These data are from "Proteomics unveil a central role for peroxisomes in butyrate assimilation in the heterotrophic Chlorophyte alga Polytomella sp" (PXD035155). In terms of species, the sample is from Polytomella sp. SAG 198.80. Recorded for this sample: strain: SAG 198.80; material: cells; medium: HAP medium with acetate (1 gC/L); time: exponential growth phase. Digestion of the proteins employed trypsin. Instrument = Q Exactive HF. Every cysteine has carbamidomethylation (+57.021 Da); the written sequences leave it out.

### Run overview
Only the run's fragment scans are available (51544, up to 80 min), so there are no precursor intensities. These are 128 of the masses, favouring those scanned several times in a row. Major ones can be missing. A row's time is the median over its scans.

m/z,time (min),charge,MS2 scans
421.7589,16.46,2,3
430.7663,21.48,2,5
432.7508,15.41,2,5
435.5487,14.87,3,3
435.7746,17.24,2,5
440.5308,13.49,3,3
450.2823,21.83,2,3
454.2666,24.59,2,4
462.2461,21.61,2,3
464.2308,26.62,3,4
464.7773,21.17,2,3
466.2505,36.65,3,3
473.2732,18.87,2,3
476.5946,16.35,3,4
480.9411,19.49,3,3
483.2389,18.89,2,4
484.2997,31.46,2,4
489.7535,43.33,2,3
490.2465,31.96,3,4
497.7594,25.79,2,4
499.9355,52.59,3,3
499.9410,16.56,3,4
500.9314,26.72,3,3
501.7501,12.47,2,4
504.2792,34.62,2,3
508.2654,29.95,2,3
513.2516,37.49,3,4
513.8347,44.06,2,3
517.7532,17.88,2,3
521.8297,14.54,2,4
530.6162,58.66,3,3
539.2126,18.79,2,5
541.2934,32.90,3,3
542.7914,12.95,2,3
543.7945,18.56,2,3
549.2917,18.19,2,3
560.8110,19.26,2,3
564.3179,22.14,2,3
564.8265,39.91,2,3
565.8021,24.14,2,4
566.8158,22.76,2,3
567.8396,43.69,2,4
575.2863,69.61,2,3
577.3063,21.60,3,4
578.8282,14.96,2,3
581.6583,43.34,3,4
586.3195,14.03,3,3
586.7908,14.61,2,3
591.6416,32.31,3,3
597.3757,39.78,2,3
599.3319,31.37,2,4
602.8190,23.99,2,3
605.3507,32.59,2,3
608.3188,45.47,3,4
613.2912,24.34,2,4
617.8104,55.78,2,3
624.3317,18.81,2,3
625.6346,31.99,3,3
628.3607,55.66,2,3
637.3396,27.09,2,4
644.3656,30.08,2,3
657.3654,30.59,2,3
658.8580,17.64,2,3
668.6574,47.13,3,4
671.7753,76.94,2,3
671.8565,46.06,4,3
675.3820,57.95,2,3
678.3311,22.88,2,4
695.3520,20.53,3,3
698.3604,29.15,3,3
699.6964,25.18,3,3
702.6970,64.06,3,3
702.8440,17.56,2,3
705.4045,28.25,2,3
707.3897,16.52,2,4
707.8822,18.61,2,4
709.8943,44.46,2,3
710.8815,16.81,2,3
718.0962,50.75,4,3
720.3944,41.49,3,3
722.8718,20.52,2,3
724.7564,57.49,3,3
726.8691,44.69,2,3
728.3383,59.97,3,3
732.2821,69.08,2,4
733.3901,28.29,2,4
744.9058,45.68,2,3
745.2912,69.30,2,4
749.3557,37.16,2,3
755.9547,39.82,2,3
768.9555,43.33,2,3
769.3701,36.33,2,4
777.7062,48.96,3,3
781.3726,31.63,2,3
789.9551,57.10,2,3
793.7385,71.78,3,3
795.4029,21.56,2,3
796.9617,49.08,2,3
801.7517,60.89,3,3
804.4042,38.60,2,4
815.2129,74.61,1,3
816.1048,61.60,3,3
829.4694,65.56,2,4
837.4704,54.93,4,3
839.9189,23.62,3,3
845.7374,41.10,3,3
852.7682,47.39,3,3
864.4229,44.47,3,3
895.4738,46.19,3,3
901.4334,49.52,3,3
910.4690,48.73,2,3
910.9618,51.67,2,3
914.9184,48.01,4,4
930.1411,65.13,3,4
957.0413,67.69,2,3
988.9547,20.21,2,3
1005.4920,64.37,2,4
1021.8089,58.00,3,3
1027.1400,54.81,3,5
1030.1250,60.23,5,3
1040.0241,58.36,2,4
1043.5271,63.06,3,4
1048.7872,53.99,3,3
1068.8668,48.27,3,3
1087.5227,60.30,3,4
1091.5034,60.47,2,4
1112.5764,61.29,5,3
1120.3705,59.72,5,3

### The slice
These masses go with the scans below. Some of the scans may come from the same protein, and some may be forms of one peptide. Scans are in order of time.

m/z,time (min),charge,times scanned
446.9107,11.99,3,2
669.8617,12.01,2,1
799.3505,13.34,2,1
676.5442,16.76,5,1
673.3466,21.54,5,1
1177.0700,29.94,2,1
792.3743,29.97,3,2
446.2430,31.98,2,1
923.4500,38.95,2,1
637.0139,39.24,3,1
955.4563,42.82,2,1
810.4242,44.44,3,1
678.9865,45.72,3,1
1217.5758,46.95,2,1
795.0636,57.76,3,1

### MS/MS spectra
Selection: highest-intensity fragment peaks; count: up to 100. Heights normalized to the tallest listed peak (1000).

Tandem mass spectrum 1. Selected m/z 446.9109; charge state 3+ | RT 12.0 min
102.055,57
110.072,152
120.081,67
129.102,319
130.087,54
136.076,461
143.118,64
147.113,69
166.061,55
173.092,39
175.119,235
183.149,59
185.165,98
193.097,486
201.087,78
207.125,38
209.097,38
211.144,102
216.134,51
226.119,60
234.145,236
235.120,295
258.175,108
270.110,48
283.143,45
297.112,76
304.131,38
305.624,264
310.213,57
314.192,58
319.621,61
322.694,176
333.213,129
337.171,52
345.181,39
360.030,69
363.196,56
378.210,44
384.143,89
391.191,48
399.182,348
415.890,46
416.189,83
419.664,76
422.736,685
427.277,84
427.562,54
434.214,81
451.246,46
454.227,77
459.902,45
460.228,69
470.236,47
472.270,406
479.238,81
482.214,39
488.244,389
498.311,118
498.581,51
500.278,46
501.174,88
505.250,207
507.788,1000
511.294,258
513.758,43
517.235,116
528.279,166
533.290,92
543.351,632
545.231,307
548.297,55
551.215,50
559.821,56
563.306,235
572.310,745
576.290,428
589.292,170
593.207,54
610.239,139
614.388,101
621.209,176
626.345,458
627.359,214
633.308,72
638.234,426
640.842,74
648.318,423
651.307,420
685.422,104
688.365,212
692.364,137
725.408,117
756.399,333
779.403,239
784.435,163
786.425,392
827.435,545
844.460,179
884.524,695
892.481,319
What it could be:
1. GYPHAQAAPLVSK, 99%
From: Long-chain-fatty-acid--CoA ligase (PPAR00522_LOCUS1212, A0A7S0UJY6, Polytomella parva)
Labelled peaks: imm H (110.072); y1-H2O (129.102); y1-NH3 (130.087); imm Y (136.076); y1 (147.113); a2 (193.097); y2-H2O (216.134); y2 (234.145); y3 (333.213); y10++ (511.294); y5 (543.351); y11++ (559.821); y6 (614.388); y7 (685.422); y9 (884.524)

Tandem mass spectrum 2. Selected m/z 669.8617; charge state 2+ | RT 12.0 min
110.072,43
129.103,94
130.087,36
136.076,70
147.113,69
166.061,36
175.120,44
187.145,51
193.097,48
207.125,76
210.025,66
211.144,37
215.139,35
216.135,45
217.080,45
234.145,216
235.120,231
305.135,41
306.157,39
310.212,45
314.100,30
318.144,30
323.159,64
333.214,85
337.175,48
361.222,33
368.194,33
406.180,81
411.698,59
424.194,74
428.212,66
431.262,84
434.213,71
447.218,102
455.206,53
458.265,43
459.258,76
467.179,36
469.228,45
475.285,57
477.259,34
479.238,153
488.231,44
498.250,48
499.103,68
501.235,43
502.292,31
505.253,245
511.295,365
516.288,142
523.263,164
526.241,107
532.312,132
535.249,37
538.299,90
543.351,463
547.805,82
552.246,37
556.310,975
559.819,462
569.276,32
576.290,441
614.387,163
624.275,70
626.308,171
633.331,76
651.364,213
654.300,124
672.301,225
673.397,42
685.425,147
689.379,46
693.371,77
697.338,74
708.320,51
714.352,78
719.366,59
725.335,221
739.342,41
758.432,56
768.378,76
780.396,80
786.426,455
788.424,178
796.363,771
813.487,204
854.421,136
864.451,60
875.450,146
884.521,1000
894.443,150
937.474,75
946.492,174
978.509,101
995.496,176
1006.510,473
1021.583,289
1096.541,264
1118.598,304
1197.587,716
The same neutral mass as scan 1, in a different charge state and at about the same time. Recurring here: that scan's y2, y3, y5, y6, y7, y9, y10++ and y11++.
What it could be:
1. GYPHAQAAPLVSK, 99%
From: Long-chain-fatty-acid--CoA ligase (PPAR00522_LOCUS1212, A0A7S0UJY6, Polytomella parva)
Labelled peaks: imm H (110.072); y1-H2O (129.103); y1-NH3 (130.087); imm Y (136.076); y1 (147.113); a2 (193.097); y2-H2O (216.135); y2 (234.145); int. PHA (306.157); int. PLV (310.212); b3 (318.144); y3 (333.214); int. QAAP (368.194); int. PHAQ (434.213); b9++ (447.218); b4 (455.206); a5 (498.250); y10-H2O++ (502.292); int. PHAQA (505.253); y10++ (511.295); b5 (526.241); y5 (543.351); y11++ (559.819); int. PHAQAA (576.290); y6 (614.387); a6 (626.308); b6 (654.300); y7 (685.425); a7 (697.338); b7 (725.335); y8 (813.487); y9 (884.521); b10 (1006.510); y10 (1021.583)

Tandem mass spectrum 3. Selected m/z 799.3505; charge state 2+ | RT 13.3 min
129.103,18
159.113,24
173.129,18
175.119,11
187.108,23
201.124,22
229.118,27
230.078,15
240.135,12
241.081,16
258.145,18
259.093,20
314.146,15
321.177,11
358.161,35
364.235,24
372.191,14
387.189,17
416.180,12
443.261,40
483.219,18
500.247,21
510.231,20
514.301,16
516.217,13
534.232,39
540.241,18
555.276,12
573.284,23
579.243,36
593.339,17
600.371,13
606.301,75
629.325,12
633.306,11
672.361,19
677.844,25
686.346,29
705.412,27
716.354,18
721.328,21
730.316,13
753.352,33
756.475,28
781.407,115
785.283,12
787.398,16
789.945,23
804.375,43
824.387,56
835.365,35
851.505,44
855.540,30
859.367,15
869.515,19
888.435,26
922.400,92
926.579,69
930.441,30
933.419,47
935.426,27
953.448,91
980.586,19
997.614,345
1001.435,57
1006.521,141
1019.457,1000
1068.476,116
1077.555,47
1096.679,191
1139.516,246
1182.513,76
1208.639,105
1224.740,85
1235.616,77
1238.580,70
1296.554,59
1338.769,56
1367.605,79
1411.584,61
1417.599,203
What it could be:
1. SVDNYPSNDCLGTR, 99%
From: Long-chain-fatty-acid--CoA ligase (PPAR00522_LOCUS1212, A0A7S0UJY6, Polytomella parva)
Labelled peaks: a2 (159.113); y1 (175.119); b2 (187.108); b4 (416.180); y9++ (510.231); b5 (579.243); y5 (606.301); y6 (721.328); y7 (835.365); b8-H2O (859.367); y8 (922.400); y9-H2O (1001.435); y9 (1019.457); y10 (1182.513); y11 (1296.554); y12 (1411.584)
Looks chimeric with: SVANQVAAVRPDLKK [z=2] - b3 (258.145); b5 (500.247); y5 (600.371); y6 (756.475); y7 (855.540); y8 (926.579); y9 (997.614); y10 (1096.679); b12 (1208.639); y11 (1224.740)

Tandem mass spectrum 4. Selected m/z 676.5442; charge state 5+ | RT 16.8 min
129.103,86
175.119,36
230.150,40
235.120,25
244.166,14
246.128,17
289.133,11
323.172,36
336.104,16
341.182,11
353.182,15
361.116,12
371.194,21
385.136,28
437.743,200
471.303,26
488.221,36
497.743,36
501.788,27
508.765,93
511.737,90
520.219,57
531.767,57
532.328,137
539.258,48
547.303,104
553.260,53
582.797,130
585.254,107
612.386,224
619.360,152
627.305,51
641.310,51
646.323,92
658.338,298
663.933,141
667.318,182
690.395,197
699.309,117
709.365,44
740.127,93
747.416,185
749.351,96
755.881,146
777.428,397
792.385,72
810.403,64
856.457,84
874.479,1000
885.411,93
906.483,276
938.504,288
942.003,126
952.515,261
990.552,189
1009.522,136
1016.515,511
What it could be:
1. (+42.01)-STKPHYEHM(+15.99)IDVAPGRPATETKPSASPIFR, 90%
From: Long-chain-fatty-acid--CoA ligase (PPAR00522_LOCUS1212, A0A7S0UJY6, Polytomella parva)
Labelled peaks: y1 (175.119); int. TK (230.150); int. PH (235.120); b3-H2O (341.182); y8++ (437.743); y9++ (501.788); b8++ (511.737); y4 (532.328); b9++ (585.254); y5 (619.360); y6 (690.395); b11++ (699.309); y7 (777.428); y8-H2O (856.457); y8 (874.479); b7 (885.411); y17++ (906.483); y18++ (942.003)

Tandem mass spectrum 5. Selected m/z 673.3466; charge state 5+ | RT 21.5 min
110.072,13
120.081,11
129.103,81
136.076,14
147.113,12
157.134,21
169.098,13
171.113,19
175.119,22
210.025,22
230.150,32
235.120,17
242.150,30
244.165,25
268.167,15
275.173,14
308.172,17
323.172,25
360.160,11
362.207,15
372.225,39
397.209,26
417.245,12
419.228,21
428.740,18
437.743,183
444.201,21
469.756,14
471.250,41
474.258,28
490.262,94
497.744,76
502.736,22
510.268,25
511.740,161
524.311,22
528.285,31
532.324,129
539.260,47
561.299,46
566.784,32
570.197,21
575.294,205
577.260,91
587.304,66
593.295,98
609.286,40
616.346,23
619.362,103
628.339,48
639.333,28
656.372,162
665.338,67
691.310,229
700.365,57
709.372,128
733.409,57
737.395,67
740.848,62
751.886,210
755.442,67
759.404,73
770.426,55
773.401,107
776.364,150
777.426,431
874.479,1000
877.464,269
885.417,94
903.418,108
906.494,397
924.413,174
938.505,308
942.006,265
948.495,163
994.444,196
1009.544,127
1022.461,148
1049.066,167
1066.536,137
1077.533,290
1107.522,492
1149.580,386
Compared with scan 4, the neutral mass is about 15.99 Da lighter. Recurring here: scan 4's y1, y4, y5, y7, y8, y8++, y17++ and y18++. Moved by the same mass, divided by the ion's charge: that scan's b9++ to 577.260, b11++ to 691.310.
What it could be:
1. (+42.01)-STKPHYEHMIDVAPGRPATETKPSASPIFR, 90%
From: Long-chain-fatty-acid--CoA ligase (PPAR00522_LOCUS1212, A0A7S0UJY6, Polytomella parva)
Labelled peaks: imm H (110.072); imm F (120.081); imm Y (136.076); int. AP (169.098); int. VA (171.113); y1 (175.119); int. TK (230.150); int. PH (235.120); int. VAP (268.167); int. MID (360.160); y8-H2O++ (428.740); y8++ (437.743); b8-H2O++ (502.736); b8++ (511.740); y4 (532.324); b5-H2O (575.294); b9++ (577.260); b5 (593.295); y5 (619.362); y18+++ (628.339); b11++ (691.310); y21+++ (737.395); b12++ (740.848); y7-H2O (759.404); b13++ (776.364); y7 (777.426); y8 (874.479); b7 (885.417); y17++ (906.494); y18++ (942.006); b8 (1022.461); y20++ (1049.066)

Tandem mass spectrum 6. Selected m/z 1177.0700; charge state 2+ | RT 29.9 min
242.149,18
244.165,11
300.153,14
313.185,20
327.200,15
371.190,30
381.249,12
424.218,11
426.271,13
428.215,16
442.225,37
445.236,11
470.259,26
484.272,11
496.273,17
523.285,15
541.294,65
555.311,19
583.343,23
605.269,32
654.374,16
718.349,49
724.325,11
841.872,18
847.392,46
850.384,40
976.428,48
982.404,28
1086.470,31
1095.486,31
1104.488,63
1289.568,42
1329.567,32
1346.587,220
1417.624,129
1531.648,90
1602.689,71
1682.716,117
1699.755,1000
What it could be:
1. VAAALDLPANAGNAQEELCSNPK, 99%
From: Long-chain-fatty-acid--CoA ligase (PPAR00522_LOCUS1212, A0A7S0UJY6, Polytomella parva)
Labelled peaks: b3 (242.149); y2 (244.165); int. ALD (300.153); b4 (313.185); int. AAAL (327.200); int. AALD (371.190); b5 (426.271); y4-NH3 (428.215); y4 (445.236); b6-H2O (523.285); b6 (541.294); y5 (605.269); b7 (654.374); y6 (718.349); y16-NH3++ (841.872); y7 (847.392); y16++ (850.384); y8 (976.428); y9-H2O (1086.470); y9 (1104.488); y11 (1289.568); y12-NH3 (1329.567); y12 (1346.587); y13 (1417.624); y14 (1531.648); y15 (1602.689); y16-NH3 (1682.716); y16 (1699.755)

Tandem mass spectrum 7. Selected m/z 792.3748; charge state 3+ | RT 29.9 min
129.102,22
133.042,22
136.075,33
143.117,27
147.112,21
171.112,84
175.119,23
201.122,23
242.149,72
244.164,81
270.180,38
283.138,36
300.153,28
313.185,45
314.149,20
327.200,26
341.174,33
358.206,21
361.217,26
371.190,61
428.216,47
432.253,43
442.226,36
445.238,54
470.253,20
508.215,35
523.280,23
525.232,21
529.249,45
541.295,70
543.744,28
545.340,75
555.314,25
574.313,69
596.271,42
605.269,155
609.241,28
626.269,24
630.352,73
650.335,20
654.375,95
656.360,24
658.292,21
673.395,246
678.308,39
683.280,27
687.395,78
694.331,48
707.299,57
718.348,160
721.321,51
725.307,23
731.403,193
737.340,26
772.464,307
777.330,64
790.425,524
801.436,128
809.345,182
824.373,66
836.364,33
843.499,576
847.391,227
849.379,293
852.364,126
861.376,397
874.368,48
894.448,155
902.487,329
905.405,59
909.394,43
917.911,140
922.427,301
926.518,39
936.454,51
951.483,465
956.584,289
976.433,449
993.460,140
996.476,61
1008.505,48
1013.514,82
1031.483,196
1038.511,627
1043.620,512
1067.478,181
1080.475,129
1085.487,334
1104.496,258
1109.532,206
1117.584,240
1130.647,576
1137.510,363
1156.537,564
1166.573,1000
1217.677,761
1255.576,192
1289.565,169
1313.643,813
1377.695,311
What it could be: no peptide assigned

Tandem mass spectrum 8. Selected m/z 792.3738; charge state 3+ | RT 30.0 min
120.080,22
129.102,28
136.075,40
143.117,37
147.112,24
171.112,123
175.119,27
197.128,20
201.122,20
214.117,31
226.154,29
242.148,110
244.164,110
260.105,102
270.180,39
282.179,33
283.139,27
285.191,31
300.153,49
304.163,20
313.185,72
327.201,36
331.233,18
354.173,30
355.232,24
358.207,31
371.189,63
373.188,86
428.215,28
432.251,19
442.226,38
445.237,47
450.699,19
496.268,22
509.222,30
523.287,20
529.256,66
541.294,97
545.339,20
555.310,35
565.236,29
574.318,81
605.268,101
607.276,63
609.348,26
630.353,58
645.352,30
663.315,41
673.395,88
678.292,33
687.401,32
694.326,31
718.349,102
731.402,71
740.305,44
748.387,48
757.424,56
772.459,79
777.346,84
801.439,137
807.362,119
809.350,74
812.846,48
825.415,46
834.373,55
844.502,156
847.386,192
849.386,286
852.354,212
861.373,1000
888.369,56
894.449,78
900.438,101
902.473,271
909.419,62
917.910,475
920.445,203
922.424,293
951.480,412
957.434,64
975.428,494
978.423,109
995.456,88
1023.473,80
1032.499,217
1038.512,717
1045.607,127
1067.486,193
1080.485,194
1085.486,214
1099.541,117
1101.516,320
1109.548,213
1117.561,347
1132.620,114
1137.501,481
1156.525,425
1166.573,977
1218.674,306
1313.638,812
Relative to scan 6, the neutral mass is about 21.97 Da heavier. The peaks in common include that scan's b3, b4, b6, y2, y4, y5, y6 and y7. Shifted by that mass, divided by the ion's charge: scan 6's y16++ to 861.373.
What it could be:
1. VAAALDLPANAGNAQEELCSNPK with a sodium ion in place of a proton (+21.982 Da); the site is not settled, 90%
From: Long-chain-fatty-acid--CoA ligase (PPAR00522_LOCUS1212, A0A7S0UJY6, Polytomella parva)
Labelled peaks: y1-H2O (129.102); a2 (143.117); y1 (147.112); b2 (171.112); y4-H2O++ (214.117); y2-H2O (226.154); b3 (242.148); y2 (244.164); int. LPA (282.179); int. PAN (283.139); a4 (285.191); int. ALD (300.153); b4 (313.185); int. AAAL (327.201); int. PANA (354.173); y3 (358.207); int. AALD (371.189); y4-NH3 (428.215); y4 (445.237); b6-H2O (523.287); b6 (541.294); y5 (605.268); y6 (718.349); y15++ (812.846); y7 (847.386); y16++ (861.373); y17++ (917.910); y18++ (975.428); y20++ (1067.486)

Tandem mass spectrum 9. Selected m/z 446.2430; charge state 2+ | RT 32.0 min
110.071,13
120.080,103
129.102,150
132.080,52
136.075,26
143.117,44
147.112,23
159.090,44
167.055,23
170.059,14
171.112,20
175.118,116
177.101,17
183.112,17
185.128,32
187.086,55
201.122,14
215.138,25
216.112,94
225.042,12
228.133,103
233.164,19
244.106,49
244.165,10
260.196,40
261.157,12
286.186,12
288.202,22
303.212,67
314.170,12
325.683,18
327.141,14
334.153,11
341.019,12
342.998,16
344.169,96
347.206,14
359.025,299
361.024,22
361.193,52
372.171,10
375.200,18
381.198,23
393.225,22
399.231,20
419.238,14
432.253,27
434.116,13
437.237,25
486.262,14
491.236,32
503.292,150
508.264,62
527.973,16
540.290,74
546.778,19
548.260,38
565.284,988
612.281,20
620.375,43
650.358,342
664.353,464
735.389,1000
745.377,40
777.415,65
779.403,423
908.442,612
What it could be:
1. GVAVGFWR, 99%
From: Long-chain-fatty-acid--CoA ligase (PPAR00522_LOCUS1212, A0A7S0UJY6, Polytomella parva)
Labelled peaks: imm F (120.080); a2 (129.102); int. VA-CO (143.117); imm W (159.090); int. VA (171.112); y1 (175.118); b3 (228.133); int. FW (334.153); y2-NH3 (344.169); y2 (361.193); int. AVGF (375.200); precursor-H2O++ (437.237); y3-NH3 (491.236); y3 (508.264); y4-NH3 (548.260); y4 (565.284); y5 (664.353); y6 (735.389)
Looks chimeric with: GWALEEFAEKR [z=3] - b2 (244.106); y2 (303.212); y3 (432.253); y4 (503.292); y5 (650.358); y6 (779.403); y7 (908.442)

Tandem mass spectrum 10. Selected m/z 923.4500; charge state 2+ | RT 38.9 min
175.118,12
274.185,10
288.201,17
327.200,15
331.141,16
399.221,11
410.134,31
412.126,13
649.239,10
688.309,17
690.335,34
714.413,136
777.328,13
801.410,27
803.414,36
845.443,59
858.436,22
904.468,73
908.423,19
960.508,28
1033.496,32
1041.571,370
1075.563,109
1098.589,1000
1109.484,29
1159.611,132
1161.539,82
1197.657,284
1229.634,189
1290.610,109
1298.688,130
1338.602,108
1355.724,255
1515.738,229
What it could be:
1. MAQCGTVGPVMPLSELR, 99%
From: Long-chain-fatty-acid--CoA ligase (PPAR00522_LOCUS1212, A0A7S0UJY6, Polytomella parva)
Labelled peaks: y1 (175.118); y2 (288.201); b3 (331.141); b6 (649.239); y6 (714.413); y7 (845.443); y9 (1041.571); y10 (1098.589); y11 (1197.657); y12 (1298.688); y13 (1355.724); y14 (1515.738)

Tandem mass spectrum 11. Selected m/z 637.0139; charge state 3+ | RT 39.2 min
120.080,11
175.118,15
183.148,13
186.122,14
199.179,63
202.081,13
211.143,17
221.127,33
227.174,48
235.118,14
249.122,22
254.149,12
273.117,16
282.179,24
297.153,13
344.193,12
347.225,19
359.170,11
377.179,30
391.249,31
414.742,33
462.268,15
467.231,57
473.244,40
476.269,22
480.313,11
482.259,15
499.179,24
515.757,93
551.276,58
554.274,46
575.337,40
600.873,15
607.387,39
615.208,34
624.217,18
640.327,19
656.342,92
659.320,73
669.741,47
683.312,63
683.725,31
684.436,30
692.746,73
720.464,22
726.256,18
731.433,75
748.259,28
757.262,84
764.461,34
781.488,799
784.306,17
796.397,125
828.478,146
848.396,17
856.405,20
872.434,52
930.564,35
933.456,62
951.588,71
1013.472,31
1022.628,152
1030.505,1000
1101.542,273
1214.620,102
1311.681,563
What it could be:
1. IIVSGGAPLAPHIETFMR, 99%
From: Long-chain-fatty-acid--CoA ligase (PPAR00522_LOCUS1212, A0A7S0UJY6, Polytomella parva)
Labelled peaks: imm F (120.080); y1 (175.118); int. PL-CO (183.148); a2 (199.179); int. SGG (202.081); int. PL (211.143); int. TF-CO (221.127); b2 (227.174); int. PH (235.118); int. TF (249.122); int. SGGA (273.117); int. APL (282.179); y7++ (467.231); y8++ (515.757); y9++ (551.276); y4 (554.274); y11++ (656.342); y5 (683.312); y6 (796.397); y7 (933.456); y8-NH3 (1013.472); y8 (1030.505); y9 (1101.542); y10 (1214.620); y11 (1311.681)

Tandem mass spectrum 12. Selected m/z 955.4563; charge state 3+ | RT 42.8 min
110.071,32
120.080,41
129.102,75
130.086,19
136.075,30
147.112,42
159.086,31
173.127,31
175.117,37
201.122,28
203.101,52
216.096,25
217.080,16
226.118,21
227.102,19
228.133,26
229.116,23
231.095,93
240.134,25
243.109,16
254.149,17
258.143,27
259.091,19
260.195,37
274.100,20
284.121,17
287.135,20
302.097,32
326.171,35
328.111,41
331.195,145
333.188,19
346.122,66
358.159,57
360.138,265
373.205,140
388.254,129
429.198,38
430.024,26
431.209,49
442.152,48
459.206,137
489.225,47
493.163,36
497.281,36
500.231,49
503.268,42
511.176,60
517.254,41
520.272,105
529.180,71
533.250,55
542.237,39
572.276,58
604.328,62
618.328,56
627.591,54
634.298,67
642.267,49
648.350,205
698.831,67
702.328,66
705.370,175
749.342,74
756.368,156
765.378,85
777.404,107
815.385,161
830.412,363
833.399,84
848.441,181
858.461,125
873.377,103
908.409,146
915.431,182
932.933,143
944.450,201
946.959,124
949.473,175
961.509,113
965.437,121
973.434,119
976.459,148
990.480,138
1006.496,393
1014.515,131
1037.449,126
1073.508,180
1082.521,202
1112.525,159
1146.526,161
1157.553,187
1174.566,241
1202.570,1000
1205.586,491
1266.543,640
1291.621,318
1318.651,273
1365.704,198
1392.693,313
What it could be:
1. TEEVLEKDGWFHTGDIGMITTDGALK picked at isotope +1, 90%
From: Long-chain-fatty-acid--CoA ligase (PPAR00522_LOCUS1212, A0A7S0UJY6, Polytomella parva)
Labelled peaks: imm H (110.071); imm F (120.080); y1-H2O (129.102); y1-NH3 (130.086); y1 (147.112); a2 (203.101); b2 (231.095); y2 (260.195); int. TGD (274.100); int. EEV (358.159); b3 (360.138); y4 (388.254); a4 (431.209); b4 (459.206); y6 (604.328); y7 (705.370); y15-H2O++ (756.368); y15++ (765.378); b14++ (815.385); y16-NH3++ (830.412); b8 (944.450); y20-NH3++ (1073.508); y14 (1392.693)

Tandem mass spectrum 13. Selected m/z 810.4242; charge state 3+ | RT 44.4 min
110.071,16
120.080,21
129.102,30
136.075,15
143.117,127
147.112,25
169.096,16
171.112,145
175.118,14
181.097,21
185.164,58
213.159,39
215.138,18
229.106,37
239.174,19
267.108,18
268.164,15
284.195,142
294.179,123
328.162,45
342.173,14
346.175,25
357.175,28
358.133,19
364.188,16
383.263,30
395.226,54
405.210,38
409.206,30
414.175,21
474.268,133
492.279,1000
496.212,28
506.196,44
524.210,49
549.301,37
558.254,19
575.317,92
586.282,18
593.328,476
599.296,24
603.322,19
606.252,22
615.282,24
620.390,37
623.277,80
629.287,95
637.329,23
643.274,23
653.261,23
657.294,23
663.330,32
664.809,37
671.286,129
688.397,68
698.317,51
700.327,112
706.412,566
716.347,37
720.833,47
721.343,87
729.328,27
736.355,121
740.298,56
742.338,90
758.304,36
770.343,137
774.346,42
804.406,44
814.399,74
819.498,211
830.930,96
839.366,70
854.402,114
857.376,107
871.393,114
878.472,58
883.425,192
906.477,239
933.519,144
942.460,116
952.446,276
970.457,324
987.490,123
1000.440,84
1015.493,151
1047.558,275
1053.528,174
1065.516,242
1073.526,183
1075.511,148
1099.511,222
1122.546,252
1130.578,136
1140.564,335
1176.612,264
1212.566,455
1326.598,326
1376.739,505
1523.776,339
What it could be:
1. AVIVEQEHFSIENNLLTPTFK, 99%
From: Long-chain-fatty-acid--CoA ligase (PPAR00522_LOCUS1212, A0A7S0UJY6, Polytomella parva)
Labelled peaks: imm H (110.071); imm F (120.080); y1-H2O (129.102); a2 (143.117); y1 (147.112); b2 (171.112); int. VI-CO (185.164); int. VI (213.159); int. LT (215.138); int. EH (267.108); b3 (284.195); y2 (294.179); int. PTF-H2O (328.162); int. NNL (342.173); int. PTF (346.175); int. ENN (358.133); b4 (383.263); y3 (395.226); int. EHF (414.175); y4-H2O (474.268); y4 (492.279); int. EQEH (524.210); y5-H2O (575.317); y5 (593.328); y6-H2O (688.397); y6 (706.412); y7 (819.498); y14++ (830.930); y17-NH3++ (1015.493); b9 (1053.528); y18++ (1073.526); b10-H2O (1122.546); b10 (1140.564); y10 (1176.612); y12 (1376.739)
Looks chimeric with: APTSADDFIAGYFDK [z=2] - b2 (169.096); b4 (357.175); y3 (409.206); y5 (629.287); y6 (700.327)

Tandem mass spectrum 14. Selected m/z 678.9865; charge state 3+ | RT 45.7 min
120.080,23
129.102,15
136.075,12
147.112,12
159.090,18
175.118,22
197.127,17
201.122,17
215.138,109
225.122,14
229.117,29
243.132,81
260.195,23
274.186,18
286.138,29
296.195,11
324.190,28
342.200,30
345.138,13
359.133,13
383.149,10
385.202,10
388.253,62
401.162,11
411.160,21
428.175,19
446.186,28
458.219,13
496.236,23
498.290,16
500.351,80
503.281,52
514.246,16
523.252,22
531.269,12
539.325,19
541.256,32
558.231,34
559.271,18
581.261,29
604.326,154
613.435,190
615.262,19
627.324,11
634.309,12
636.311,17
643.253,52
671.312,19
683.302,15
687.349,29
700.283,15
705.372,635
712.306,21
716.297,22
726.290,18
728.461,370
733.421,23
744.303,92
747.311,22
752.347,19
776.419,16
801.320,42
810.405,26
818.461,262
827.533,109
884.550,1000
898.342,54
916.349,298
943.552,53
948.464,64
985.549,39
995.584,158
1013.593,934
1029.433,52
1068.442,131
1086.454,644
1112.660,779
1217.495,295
What it could be:
1. DGWFHTGDIGMITTDGALK, 99%
From: Long-chain-fatty-acid--CoA ligase (PPAR00522_LOCUS1212, A0A7S0UJY6, Polytomella parva)
Labelled peaks: imm F (120.080); y1-H2O (129.102); y1 (147.112); imm W (159.090); y2 (260.195); int. GDI (286.138); int. TDGA (345.138); b3 (359.133); y4 (388.253); b7++ (401.162); int. HTGD (411.160); y5 (503.281); y6 (604.326); a5 (615.262); b5 (643.253); y7 (705.372); b6-H2O (726.290); b6 (744.303); b7 (801.320); y8 (818.461); b8-H2O (898.342); b8 (916.349); b9 (1029.433); b10-H2O (1068.442); b10 (1086.454); b11 (1217.495)

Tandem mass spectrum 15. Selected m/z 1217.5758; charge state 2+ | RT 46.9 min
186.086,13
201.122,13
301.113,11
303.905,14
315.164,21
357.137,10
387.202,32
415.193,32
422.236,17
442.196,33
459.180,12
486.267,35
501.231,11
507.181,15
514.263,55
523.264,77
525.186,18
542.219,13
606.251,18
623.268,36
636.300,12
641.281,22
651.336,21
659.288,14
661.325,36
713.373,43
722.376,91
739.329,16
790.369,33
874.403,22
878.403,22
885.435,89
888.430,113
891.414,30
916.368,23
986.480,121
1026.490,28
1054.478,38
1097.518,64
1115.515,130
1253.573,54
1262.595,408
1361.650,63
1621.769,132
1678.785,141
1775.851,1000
What it could be:
1. TVNADGTPGPYVFETYAQTFQK, 99%
From: Long-chain-fatty-acid--CoA ligase (PPAR00522_LOCUS1212, A0A7S0UJY6, Polytomella parva)
Labelled peaks: int. NA (186.086); b2 (201.122); int. NAD (301.113); b3 (315.164); int. PGPY (415.193); y3 (422.236); b5 (501.231); int. PGPYV (514.263); int. PYVFE (636.300); b7-H2O (641.281); y5 (651.336); b7 (659.288); int. PGPYVF (661.325); y6 (722.376); b8-NH3 (739.329); y7 (885.435); y15++ (888.430); y8 (986.480); y9-H2O (1097.518); y9 (1115.515); y10 (1262.595); y11 (1361.650); y13 (1621.769); y14 (1678.785); y15 (1775.851)

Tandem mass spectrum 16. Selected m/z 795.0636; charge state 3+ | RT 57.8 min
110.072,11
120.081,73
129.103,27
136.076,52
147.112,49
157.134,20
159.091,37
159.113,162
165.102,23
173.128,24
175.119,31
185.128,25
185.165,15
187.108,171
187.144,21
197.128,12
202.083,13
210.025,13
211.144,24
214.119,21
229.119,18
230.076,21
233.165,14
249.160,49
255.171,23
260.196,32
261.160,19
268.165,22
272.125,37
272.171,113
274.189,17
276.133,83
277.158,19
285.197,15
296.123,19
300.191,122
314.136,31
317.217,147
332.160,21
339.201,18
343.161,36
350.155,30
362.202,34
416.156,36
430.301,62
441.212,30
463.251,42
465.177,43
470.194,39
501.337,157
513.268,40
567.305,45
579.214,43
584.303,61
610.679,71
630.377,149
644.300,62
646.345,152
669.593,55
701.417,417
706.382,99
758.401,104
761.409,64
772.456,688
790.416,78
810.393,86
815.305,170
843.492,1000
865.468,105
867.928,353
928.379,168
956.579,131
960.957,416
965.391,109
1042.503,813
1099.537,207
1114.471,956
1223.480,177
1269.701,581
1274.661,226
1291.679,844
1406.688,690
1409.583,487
What it could be:
1. SVIYWDNVDPESIAAAEALGIK + a sodium ion in place of a proton (+21.982 Da) (site open), 90%
From: Long-chain-fatty-acid--CoA ligase (PPAR00522_LOCUS1212, A0A7S0UJY6, Polytomella parva)
Labelled peaks: y1-H2O (129.103); imm Y (136.076); y1 (147.112); int. IA-CO (157.134); imm W (159.091); y3++ (159.113); int. IA (185.128); b2 (187.108); int. DN-CO (202.083); int. NV (214.119); int. DN (230.076); y2 (260.196); int. AAE (272.125); b3 (300.191); y3 (317.217); int. AAAE (343.161); int. WDN (416.156); y4 (430.301); b4 (463.251); int. YWD (465.177); y5 (501.337); y6 (630.377); y13++ (646.345); y7 (701.417); y8 (772.456); y9 (843.492); y17++ (867.928); y10 (956.579); y19++ (1042.503); y13-NH3 (1274.661); y13 (1291.679); b12-H2O (1409.583)

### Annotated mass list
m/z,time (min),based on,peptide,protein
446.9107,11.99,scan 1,GYPHAQAAPLVSK,Long-chain-fatty-acid--CoA ligase (A0A7S0UJY6)
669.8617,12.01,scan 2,GYPHAQAAPLVSK,Long-chain-fatty-acid--CoA ligase (A0A7S0UJY6)
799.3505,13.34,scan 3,SVDNYPSNDCLGTR,Long-chain-fatty-acid--CoA ligase (A0A7S0UJY6)
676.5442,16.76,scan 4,(+42.01)-STKPHYEHM(+15.99)IDVAPGRPATETKPSASPIFR,Long-chain-fatty-acid--CoA ligase (A0A7S0UJY6)
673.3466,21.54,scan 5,(+42.01)-STKPHYEHMIDVAPGRPATETKPSASPIFR,Long-chain-fatty-acid--CoA ligase (A0A7S0UJY6)
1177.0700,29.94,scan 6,VAAALDLPANAGNAQEELCSNPK,Long-chain-fatty-acid--CoA ligase (A0A7S0UJY6)
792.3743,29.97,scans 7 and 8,"VAAALDLPANAGNAQEELCSNPK and a sodium ion in place of a proton (+21.982 Da), position not fixed by the fragments",Long-chain-fatty-acid--CoA ligase (A0A7S0UJY6)
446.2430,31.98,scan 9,GVAVGFWR,Long-chain-fatty-acid--CoA ligase (A0A7S0UJY6)
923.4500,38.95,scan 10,MAQCGTVGPVMPLSELR,Long-chain-fatty-acid--CoA ligase (A0A7S0UJY6)
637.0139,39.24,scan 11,IIVSGGAPLAPHIETFMR,Long-chain-fatty-acid--CoA ligase (A0A7S0UJY6)
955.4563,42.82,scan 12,TEEVLEKDGWFHTGDIGMITTDGALK picked at isotope +1,Long-chain-fatty-acid--CoA ligase (A0A7S0UJY6)
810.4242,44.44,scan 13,AVIVEQEHFSIENNLLTPTFK,Long-chain-fatty-acid--CoA ligase (A0A7S0UJY6)
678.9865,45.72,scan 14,DGWFHTGDIGMITTDGALK,Long-chain-fatty-acid--CoA ligase (A0A7S0UJY6)
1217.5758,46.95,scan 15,TVNADGTPGPYVFETYAQTFQK,Long-chain-fatty-acid--CoA ligase (A0A7S0UJY6)
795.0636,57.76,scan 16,"SVIYWDNVDPESIAAAEALGIK, carrying a sodium ion in place of a proton (+21.982 Da) at an undetermined site",Long-chain-fatty-acid--CoA ligase (A0A7S0UJY6)

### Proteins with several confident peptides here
- Scans 1, 2, 3, 4, 5, 6, 8, 9, 10, 11, 12, 13, 14, 15 and 16: 12 peptides of Long-chain-fatty-acid--CoA ligase (PPAR00522_LOCUS1212, A0A7S0UJY6, Polytomella parva). These scans cover residues 2-31, 54-89, 178-199, 294-301, 362-374, 390-407, 435-451, 490-515, 572-594 and 620-640 of its 667 residues.